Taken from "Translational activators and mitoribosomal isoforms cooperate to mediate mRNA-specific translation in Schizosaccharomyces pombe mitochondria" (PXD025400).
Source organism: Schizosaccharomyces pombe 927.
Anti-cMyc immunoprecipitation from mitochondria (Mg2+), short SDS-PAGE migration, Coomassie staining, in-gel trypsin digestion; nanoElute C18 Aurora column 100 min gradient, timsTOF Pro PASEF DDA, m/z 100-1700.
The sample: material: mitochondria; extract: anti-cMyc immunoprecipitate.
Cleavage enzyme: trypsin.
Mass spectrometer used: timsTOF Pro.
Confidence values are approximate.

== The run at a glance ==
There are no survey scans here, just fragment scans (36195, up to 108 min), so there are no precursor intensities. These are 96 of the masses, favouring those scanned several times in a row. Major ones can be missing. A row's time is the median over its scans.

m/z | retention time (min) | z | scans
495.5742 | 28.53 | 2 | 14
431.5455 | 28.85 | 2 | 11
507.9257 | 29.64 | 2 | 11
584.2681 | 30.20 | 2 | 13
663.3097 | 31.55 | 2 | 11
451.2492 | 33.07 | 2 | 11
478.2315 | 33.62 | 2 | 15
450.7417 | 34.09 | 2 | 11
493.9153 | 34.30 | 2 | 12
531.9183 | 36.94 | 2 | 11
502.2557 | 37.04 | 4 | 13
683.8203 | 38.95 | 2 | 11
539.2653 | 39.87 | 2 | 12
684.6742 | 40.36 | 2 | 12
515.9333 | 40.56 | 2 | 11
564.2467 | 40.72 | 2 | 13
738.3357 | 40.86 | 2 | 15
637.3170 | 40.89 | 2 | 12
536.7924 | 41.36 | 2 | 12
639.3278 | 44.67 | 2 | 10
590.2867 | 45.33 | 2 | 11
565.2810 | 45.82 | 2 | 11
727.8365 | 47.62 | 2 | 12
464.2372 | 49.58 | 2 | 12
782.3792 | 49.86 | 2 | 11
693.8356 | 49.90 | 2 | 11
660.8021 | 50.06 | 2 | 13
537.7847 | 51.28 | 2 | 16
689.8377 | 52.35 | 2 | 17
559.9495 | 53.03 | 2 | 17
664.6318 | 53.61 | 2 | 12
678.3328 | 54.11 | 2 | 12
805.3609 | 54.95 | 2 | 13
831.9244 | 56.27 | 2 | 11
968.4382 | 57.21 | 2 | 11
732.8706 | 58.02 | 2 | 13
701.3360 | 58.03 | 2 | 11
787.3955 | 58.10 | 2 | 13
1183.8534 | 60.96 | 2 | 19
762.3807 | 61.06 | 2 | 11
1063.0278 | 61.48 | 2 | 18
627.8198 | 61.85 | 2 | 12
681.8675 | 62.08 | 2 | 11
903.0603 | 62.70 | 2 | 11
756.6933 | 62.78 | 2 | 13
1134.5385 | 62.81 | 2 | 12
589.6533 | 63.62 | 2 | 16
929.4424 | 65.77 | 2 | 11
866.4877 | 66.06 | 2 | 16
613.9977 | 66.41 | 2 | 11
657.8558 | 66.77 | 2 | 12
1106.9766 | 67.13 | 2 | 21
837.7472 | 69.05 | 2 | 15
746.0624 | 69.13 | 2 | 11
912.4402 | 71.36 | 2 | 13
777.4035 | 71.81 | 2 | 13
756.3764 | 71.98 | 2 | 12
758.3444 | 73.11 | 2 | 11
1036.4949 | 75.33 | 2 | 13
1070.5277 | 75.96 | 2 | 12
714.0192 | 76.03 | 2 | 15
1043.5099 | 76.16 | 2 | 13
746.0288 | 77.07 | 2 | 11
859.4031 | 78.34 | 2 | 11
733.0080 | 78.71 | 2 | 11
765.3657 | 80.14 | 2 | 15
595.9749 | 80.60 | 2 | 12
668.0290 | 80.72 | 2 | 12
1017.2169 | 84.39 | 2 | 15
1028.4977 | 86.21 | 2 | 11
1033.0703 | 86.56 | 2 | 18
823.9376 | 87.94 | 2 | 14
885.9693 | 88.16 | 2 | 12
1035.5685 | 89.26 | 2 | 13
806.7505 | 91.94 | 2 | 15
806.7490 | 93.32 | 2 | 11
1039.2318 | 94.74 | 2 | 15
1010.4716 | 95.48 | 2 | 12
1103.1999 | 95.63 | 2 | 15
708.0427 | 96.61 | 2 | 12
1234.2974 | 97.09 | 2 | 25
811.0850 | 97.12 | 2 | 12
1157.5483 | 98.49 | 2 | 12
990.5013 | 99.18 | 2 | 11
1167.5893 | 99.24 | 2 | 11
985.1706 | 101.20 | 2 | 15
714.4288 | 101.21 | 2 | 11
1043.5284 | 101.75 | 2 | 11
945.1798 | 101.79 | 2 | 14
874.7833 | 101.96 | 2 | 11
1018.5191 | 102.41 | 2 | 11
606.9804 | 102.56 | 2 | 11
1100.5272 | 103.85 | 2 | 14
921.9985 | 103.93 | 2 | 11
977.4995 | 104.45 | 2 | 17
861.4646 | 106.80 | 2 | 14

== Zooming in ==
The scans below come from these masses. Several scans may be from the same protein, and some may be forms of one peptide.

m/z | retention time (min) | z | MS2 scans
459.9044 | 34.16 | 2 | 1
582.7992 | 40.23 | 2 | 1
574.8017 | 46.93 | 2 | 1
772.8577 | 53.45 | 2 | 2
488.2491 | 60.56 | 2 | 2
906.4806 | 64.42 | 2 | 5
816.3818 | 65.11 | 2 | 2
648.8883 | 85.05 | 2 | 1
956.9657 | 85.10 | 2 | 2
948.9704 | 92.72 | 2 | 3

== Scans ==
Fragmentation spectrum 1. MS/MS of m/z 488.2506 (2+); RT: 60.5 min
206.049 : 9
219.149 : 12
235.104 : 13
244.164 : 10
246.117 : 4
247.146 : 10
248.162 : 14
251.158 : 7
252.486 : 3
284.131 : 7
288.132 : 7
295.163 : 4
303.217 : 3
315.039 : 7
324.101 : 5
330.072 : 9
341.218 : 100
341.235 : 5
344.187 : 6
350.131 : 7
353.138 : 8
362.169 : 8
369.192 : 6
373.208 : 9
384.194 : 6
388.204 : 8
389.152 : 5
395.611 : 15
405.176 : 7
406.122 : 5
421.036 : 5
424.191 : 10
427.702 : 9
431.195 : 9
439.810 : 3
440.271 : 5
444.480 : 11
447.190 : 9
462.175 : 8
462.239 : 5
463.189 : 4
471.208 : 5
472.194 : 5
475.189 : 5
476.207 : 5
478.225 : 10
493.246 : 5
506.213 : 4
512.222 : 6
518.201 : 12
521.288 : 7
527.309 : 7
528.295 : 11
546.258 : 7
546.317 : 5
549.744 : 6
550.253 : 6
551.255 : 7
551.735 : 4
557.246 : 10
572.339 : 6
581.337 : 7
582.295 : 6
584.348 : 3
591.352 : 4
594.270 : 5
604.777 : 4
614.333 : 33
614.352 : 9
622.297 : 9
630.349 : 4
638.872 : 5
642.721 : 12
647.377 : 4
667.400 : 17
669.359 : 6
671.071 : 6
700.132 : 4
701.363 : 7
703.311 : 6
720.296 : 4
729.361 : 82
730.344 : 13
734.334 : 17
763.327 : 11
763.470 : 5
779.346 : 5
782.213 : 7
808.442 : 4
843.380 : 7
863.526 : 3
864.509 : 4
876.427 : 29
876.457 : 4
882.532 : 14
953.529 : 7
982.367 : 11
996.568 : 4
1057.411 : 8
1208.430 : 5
Shortlist:
- VFDSWPPK | 0.99
Protein: Calcium-transporting ATPase 2 (pmc1, Q9HDW7)
Ions assigned: 219.149 [a2], 244.164 [y2], 247.146 [b2], 341.218 [y3], 362.169 [b3], 431.195 [b4-H2O], 614.333 [y5], 729.361 [y6], 876.427 [y7]

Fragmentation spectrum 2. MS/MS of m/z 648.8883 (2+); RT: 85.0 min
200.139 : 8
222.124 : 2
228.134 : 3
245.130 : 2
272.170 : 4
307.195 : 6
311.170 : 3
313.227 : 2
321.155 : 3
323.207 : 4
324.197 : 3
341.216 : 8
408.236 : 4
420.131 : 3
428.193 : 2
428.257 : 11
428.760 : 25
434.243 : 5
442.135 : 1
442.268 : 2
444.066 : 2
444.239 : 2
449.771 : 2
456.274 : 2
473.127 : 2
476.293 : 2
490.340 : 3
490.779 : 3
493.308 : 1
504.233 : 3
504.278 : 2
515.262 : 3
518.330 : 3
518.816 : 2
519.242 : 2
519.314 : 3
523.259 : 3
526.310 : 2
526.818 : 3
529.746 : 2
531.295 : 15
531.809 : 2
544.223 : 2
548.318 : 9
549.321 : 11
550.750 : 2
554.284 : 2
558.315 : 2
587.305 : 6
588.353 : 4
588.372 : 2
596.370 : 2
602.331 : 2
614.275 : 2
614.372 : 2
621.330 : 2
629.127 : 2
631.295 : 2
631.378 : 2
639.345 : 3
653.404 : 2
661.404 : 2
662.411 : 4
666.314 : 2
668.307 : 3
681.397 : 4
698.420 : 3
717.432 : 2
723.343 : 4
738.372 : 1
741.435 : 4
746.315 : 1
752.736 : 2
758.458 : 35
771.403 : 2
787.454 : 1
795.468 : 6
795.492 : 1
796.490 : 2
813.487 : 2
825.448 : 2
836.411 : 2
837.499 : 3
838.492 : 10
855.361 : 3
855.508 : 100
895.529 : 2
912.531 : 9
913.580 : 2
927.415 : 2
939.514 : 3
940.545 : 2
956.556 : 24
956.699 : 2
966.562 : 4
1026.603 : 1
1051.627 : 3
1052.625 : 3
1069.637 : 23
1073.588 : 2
Shortlist:
- NILTPPLPLYR | 0.99
Protein: Succinate dehydrogenase assembly factor 3, mitochondrial (SPBP23A10.03c, Q9P7Y2)
Ions assigned: 200.139 [a2], 228.134 [b2], 313.227 [a3], 321.155 [y2-NH3], 323.207 [b3-H2O], 341.216 [b3], 428.257 [y7 2+], 434.243 [y3-NH3], 442.268 [b4], 518.330 [int PPLPL], 531.295 [y4-NH3], 548.318 [y4], 661.404 [y5], 681.397 [int PPLPLY], 741.435 [y6-NH3], 758.458 [y6], 838.492 [y7-NH3], 855.508 [y7], 956.556 [y8], 1051.627 [y9-H2O], 1052.625 [y9-NH3], 1069.637 [y9]

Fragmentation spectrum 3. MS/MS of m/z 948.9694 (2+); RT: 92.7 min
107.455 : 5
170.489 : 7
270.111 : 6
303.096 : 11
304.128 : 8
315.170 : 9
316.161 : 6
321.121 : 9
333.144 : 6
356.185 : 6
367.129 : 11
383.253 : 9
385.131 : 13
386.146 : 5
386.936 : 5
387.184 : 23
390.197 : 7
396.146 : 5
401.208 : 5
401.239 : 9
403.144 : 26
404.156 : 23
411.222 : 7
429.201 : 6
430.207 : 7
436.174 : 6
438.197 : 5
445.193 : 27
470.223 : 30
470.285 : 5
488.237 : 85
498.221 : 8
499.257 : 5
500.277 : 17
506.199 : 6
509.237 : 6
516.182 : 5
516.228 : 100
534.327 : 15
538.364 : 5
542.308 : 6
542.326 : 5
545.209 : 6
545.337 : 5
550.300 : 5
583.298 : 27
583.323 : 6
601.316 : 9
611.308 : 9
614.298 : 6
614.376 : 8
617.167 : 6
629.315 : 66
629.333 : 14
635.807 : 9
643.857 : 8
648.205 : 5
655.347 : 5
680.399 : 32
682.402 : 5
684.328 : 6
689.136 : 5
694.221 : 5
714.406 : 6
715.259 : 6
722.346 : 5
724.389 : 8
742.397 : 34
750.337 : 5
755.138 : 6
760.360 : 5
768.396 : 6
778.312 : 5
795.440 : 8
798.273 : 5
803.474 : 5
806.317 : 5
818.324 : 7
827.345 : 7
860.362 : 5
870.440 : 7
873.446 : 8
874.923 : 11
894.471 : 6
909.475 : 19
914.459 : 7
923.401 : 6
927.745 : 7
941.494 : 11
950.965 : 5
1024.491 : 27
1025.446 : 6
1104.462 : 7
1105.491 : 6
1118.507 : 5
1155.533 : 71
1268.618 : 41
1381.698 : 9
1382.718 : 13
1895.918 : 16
Shortlist:
- EASDIILMDDNFSSIVK | 0.90
Protein: Calcium-transporting ATPase 2 (pmc1, Q9HDW7)
Ions assigned: 270.111 [b3-H2O], 385.131 [b4-H2O], 387.184 [int ASDI], 403.144 [b4], 488.237 [a5], 498.221 [b5-H2O], 516.228 [b5], 601.316 [a6], 611.308 [b6-H2O], 629.315 [b6], 680.399 [y6], 714.406 [a7], 724.389 [b7-H2O], 742.397 [b7], 873.446 [b8], 909.475 [y8], 1024.491 [y9], 1155.533 [y10], 1268.618 [y11], 1381.698 [y12]

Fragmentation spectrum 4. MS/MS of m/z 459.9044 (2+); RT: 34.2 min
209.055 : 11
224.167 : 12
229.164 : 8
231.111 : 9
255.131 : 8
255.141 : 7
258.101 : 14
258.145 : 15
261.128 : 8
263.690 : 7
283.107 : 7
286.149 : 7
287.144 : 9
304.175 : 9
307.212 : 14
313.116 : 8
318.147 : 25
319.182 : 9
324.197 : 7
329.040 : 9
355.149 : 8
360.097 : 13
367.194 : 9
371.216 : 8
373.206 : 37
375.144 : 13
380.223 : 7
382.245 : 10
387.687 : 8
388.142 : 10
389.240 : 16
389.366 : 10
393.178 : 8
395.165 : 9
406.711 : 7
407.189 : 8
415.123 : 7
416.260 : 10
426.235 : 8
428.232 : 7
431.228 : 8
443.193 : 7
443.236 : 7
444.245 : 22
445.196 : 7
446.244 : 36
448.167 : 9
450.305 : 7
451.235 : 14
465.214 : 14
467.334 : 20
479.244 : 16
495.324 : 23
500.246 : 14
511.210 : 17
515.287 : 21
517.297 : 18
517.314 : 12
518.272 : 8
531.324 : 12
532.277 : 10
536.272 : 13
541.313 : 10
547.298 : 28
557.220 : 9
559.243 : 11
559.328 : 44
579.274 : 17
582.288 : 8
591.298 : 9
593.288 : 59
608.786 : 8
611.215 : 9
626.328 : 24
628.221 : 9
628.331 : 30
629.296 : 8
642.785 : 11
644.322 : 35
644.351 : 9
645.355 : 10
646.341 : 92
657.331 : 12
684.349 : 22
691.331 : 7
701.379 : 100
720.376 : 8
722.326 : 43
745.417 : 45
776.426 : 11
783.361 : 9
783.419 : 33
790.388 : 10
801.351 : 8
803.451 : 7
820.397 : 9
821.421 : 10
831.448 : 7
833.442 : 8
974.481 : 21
Shortlist: no peptide assigned

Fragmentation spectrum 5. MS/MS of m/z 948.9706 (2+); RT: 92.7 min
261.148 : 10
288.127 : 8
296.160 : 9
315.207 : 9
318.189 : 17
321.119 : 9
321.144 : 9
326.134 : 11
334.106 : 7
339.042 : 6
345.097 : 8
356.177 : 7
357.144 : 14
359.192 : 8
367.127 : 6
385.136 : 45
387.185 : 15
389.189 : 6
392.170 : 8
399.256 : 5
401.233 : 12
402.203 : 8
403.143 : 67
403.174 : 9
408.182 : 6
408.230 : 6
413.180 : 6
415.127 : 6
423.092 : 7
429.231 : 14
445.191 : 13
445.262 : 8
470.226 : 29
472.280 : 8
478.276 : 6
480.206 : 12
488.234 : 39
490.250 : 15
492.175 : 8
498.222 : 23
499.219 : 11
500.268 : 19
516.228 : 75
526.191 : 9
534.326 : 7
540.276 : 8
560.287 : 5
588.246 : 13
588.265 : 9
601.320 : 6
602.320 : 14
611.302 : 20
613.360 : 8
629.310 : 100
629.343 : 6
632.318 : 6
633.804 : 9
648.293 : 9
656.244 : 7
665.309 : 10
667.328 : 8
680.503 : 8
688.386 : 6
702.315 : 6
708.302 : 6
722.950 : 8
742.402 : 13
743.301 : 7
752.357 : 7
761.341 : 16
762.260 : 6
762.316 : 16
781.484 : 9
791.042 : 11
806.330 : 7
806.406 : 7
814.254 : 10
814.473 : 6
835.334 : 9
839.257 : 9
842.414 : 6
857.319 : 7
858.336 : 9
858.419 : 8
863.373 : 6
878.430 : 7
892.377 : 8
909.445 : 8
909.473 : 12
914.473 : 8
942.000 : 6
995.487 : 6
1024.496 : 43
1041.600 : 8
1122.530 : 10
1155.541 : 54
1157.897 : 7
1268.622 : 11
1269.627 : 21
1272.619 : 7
Same precursor as scan 3 and at about the same time. Shared peaks include scan 3's b4, b5, b6, b7, y8, y9, y10 and y11.
Shortlist:
- EASDIILMDDNFSSIVK | 0.90
Protein: Calcium-transporting ATPase 2 (pmc1, Q9HDW7)
Ions assigned: 385.136 [b4-H2O], 403.143 [b4], 488.234 [a5], 492.175 [int DDNF], 498.222 [b5-H2O], 516.228 [b5], 601.320 [a6], 611.302 [b6-H2O], 629.310 [b6], 742.402 [b7], 909.473 [y8], 1024.496 [y9], 1155.541 [y10], 1268.622 [y11]

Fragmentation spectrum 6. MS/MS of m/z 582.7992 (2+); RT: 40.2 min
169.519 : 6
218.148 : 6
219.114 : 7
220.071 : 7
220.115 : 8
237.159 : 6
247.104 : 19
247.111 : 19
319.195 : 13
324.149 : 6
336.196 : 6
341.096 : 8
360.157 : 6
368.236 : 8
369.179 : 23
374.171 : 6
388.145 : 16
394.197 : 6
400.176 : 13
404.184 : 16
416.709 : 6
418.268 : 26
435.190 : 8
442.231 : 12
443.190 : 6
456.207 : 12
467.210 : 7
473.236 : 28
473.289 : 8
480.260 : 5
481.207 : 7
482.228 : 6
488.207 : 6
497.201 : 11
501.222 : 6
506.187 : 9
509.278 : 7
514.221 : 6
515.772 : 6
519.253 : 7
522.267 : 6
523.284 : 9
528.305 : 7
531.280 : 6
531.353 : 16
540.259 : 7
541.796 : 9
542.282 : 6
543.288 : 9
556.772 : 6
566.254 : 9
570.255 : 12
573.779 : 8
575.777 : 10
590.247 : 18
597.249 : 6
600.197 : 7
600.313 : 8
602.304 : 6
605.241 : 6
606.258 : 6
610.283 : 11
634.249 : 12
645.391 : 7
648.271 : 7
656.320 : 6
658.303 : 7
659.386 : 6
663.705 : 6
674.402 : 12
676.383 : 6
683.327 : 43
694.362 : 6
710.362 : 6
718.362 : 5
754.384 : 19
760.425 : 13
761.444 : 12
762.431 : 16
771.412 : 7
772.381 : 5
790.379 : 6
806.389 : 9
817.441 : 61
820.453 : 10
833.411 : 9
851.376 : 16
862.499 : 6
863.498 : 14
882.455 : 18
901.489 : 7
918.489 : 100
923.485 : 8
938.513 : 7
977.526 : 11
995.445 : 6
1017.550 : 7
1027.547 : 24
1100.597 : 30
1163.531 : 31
Shortlist:
- M[Oxidation]VTGDNIVTAK | 0.99
Protein: Calcium-transporting ATPase 2 (pmc1, Q9HDW7)
Ions assigned: 218.148 [y2], 219.114 [a2], 247.111 [b2], 319.195 [y3], 388.145 [int TGDN], 418.268 [y4], 442.231 [int DNIV], 456.207 [b5-CH4SO], 509.278 [y10 2+], 531.353 [y5], 606.258 [a6], 634.249 [b6], 645.391 [y6], 760.425 [y7], 817.441 [y8], 918.489 [y9], 1017.550 [y10]

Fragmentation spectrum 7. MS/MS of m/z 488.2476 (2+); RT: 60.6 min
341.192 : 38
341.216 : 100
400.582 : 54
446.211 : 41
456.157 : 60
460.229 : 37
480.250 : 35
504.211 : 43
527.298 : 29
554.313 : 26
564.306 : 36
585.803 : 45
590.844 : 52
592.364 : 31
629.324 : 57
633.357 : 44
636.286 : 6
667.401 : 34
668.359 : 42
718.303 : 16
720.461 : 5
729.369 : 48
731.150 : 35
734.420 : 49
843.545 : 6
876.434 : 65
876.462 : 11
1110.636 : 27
The same precursor as scan 1 and at about the same time. The peaks in common include scan 1's y3, y6 and y7.
Shortlist:
- VFDSWPPK | 0.98
Protein: Calcium-transporting ATPase 2 (pmc1, Q9HDW7)
Ions assigned: 341.216 [y3], 527.298 [y4], 729.369 [y6], 876.434 [y7]

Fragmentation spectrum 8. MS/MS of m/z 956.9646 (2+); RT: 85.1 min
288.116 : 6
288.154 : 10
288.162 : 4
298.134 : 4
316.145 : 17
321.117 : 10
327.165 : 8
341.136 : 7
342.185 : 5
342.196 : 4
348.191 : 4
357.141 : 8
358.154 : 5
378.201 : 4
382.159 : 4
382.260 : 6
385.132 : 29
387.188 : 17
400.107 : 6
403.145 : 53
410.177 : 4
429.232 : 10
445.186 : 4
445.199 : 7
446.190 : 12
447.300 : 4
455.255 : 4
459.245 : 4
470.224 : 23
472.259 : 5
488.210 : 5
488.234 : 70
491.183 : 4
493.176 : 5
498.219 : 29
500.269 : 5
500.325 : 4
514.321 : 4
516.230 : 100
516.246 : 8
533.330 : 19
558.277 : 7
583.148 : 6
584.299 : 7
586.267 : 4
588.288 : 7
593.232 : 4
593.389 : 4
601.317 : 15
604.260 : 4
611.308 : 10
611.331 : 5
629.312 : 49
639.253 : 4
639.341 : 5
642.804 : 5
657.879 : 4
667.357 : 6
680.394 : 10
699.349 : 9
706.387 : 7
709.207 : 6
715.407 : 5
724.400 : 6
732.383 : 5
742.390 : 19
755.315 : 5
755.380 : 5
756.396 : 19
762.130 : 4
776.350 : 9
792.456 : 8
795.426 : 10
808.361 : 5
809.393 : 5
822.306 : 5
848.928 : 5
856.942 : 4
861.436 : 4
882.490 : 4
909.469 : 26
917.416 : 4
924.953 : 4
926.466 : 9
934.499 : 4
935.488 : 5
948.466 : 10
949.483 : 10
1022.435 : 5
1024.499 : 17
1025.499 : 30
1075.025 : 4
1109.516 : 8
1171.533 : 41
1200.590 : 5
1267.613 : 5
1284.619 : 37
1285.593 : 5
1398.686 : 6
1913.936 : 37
Relative to scan 5, this peptide measures about 15.99 Da heavier. Shared peaks include that scan's b4, b5, b6, b7, y8 and y9. Shifted by that mass: scan 5's y10 to 1171.533, y11 to 1284.619.
Shortlist:
- EASDIILM[Oxidation]DDNFSSIVK | 0.99
Protein: Calcium-transporting ATPase 2 (pmc1, Q9HDW7)
Ions assigned: 288.116 [b3], 288.154 [int SSI], 385.132 [b4-H2O], 387.188 [int ASDI], 403.145 [b4], 429.232 [int SDII], 488.234 [a5], 491.183 [int LM[Oxidation]DD], 498.219 [b5-H2O], 516.230 [b5], 533.330 [y5], 586.267 [y10 2+], 601.317 [a6], 611.308 [b6-H2O], 629.312 [b6], 642.804 [y11 2+], 667.357 [y12-CH4SO 2+], 680.394 [y6], 699.349 [y12 2+], 724.400 [b7-H2O], 742.390 [b7], 909.469 [y8], 948.466 [prec-NH3 2+], 1024.499 [y9], 1171.533 [y10], 1284.619 [y11]

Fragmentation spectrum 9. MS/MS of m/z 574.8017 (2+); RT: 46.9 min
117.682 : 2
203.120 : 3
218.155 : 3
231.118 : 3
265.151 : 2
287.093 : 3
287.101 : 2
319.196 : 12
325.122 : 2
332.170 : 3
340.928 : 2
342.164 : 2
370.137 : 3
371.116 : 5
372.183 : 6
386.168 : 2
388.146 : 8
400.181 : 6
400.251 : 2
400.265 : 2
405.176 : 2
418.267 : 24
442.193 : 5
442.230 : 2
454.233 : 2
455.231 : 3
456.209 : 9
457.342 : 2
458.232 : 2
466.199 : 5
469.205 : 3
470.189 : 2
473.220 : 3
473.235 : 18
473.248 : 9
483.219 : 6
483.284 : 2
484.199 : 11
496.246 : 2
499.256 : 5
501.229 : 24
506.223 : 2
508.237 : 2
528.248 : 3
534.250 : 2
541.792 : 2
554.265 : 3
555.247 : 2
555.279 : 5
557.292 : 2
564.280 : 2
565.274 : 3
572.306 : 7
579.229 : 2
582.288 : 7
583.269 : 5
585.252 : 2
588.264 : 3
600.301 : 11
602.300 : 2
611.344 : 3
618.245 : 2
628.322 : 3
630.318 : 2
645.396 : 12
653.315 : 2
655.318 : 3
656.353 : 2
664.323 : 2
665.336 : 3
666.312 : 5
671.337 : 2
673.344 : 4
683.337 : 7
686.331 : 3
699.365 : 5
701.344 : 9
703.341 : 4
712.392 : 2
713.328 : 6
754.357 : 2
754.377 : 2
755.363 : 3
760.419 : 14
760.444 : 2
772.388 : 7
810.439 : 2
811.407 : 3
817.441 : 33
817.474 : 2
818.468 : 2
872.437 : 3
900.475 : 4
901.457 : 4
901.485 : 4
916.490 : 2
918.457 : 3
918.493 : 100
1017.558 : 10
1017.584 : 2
Compared with scan 6, the neutral mass is about 16.00 Da lighter. Recurring here: that scan's y3, y4, y6, y7, y8, y9 and y10. Shifted by that mass: that scan's b2 to 231.118, b6 to 618.245.
Shortlist:
- MVTGDNIVTAK | 0.99
Protein: Calcium-transporting ATPase 2 (pmc1, Q9HDW7)
Ions assigned: 203.120 [a2], 231.118 [b2], 287.101 [int GDN], 319.196 [y3], 332.170 [b3], 388.146 [int TGDN], 400.181 [int GDNI], 400.251 [y4-H2O], 418.267 [y4], 442.230 [int DNIV], 618.245 [b6], 645.396 [y6], 713.328 [b7-H2O], 760.419 [y7], 817.441 [y8], 900.475 [y9-H2O], 901.457 [y9-NH3], 901.485 [y9-H2O isotope], 918.493 [y9], 1017.558 [y10]

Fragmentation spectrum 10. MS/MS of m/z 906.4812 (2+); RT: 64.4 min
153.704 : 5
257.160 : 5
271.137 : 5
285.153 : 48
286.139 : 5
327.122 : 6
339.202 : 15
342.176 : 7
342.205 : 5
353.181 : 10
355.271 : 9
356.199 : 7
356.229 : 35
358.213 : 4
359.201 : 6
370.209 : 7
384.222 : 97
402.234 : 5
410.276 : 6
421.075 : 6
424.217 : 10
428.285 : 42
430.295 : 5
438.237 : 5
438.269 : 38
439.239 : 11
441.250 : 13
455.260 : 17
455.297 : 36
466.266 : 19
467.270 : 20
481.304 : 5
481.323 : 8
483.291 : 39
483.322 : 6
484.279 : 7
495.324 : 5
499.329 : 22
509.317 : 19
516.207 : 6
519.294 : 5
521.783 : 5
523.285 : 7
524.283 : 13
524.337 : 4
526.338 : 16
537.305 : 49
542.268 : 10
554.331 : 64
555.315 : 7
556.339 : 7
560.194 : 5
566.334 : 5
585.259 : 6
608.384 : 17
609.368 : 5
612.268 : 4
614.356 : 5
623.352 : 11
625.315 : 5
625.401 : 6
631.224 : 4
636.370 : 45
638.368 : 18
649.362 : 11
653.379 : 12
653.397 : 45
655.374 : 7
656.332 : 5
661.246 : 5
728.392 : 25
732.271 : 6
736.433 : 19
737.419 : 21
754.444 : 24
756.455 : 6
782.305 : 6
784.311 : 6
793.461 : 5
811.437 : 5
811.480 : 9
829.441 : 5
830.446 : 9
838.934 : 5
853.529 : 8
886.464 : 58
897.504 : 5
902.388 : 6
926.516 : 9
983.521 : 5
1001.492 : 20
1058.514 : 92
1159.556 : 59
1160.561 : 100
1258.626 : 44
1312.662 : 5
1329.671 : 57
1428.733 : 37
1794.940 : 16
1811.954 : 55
Shortlist:
- LGNVVAVTGDGTNDAPALK | 0.99
Protein: Calcium-transporting ATPase 2 (pmc1, Q9HDW7)
Ions assigned: 257.160 [a3], 285.153 [b3], 356.229 [a4], 370.209 [int GNVV], 384.222 [b4], 410.276 [y4-H2O], 428.285 [y4], 455.297 [a5], 466.266 [b5-NH3], 483.291 [b5], 499.329 [y5], 526.338 [a6], 537.305 [b6-NH3], 554.331 [b6], 614.356 [y6], 625.401 [a7], 636.370 [b7-NH3], 653.397 [b7], 656.332 [y14-H2O 2+], 728.392 [y7], 736.433 [b8-H2O], 737.419 [b8-NH3], 754.444 [b8], 793.461 [b9-H2O], 811.437 [y8-H2O], 811.480 [b9], 829.441 [y8], 886.464 [y9], 983.521 [b11], 1001.492 [y10], 1058.514 [y11], 1159.556 [y12], 1258.626 [y13], 1329.671 [y14], 1428.733 [y15], 1811.954 [prec]

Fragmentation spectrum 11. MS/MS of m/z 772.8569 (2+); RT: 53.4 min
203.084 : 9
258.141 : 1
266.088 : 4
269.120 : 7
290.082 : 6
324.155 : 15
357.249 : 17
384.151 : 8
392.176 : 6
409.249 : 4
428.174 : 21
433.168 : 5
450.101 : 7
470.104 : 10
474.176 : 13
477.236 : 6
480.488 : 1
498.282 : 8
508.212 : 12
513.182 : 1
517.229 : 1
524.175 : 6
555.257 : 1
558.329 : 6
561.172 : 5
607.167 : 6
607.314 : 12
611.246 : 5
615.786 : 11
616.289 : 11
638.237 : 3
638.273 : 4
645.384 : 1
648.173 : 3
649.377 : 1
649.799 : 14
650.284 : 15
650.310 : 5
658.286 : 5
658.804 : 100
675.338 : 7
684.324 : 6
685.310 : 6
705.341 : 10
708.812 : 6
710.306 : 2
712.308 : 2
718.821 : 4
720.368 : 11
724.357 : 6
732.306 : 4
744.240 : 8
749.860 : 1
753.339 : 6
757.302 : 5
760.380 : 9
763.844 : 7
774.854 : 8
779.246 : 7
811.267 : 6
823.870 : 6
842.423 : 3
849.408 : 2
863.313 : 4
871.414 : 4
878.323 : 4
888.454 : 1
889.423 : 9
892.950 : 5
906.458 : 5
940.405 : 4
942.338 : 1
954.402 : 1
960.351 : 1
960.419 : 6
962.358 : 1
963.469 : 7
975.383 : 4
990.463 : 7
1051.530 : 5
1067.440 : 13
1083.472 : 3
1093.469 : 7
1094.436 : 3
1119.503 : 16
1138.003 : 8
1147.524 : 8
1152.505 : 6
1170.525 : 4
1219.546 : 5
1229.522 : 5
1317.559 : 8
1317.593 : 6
Shortlist:
- DIPTNDEDSSNPLK | 0.90
Protein: Calcium-transporting ATPase 2 (pmc1, Q9HDW7)
Ions assigned: 357.249 [y3], 428.174 [int PTND], 558.329 [y5], 638.273 [b6-H2O], 649.799 [y12-H2O 2+], 650.284 [y12-NH3 2+], 658.804 [y12 2+], 760.380 [y7], 763.844 [prec-H2O 2+], 871.414 [y8-H2O], 889.423 [y8], 1219.546 [y11]

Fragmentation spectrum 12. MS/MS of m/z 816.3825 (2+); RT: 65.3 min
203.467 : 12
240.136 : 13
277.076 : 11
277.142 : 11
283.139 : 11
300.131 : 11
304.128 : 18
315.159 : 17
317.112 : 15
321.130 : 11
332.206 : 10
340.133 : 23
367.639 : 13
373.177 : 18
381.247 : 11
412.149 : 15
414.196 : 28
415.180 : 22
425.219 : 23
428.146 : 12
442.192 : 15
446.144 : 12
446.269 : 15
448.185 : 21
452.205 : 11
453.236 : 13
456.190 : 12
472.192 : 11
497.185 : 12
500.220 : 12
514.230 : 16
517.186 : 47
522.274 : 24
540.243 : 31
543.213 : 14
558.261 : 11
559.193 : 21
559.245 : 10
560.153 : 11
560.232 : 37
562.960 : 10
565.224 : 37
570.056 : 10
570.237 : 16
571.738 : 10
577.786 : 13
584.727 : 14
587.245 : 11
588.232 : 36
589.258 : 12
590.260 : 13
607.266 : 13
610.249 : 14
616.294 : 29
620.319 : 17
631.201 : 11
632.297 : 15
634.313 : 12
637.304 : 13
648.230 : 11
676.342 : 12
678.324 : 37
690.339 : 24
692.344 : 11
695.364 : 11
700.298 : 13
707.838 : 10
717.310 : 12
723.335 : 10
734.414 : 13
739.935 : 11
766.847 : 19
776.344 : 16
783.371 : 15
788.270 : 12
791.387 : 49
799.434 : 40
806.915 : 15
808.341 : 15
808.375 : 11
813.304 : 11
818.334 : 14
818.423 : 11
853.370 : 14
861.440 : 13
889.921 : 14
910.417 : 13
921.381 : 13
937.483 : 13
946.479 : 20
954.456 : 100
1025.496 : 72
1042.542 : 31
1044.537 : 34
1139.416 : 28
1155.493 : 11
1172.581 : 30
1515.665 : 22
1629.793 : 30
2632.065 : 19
Shortlist:
- LSGDSFAYTDESLAR | 0.99
Protein: UPF0220 protein C8D2.02c (pi063, O43073)
Ions assigned: 240.136 [b3-H2O], 373.177 [b4], 442.192 [b5-H2O], 446.269 [y4], 577.786 [y10-H2O 2+], 589.258 [b6-H2O], 607.266 [b6], 690.339 [y6], 791.387 [y7], 954.456 [y8], 1025.496 [y9], 1172.581 [y10]

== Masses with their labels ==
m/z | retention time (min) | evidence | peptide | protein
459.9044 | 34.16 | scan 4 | not assigned | -
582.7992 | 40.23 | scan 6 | M[Oxidation]VTGDNIVTAK | pmc1
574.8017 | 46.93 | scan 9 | MVTGDNIVTAK | pmc1
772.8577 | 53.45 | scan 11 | DIPTNDEDSSNPLK | pmc1
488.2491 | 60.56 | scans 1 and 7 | VFDSWPPK | pmc1
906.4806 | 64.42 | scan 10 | LGNVVAVTGDGTNDAPALK | pmc1
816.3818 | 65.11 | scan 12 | LSGDSFAYTDESLAR | pi063
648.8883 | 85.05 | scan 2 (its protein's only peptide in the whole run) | NILTPPLPLYR | SPBP23A10.03c (rests on one peptide)
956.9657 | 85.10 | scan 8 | EASDIILM[Oxidation]DDNFSSIVK | pmc1
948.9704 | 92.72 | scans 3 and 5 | EASDIILMDDNFSSIVK | pmc1

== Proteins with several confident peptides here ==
- Scans 1, 3, 5, 6, 7, 8, 9, 10 and 11: 5 peptides of Calcium-transporting ATPase 2 (pmc1, Q9HDW7). These scans cover residues 744-765, 805-815, 872-890 and 908-924 of its 1292 residues.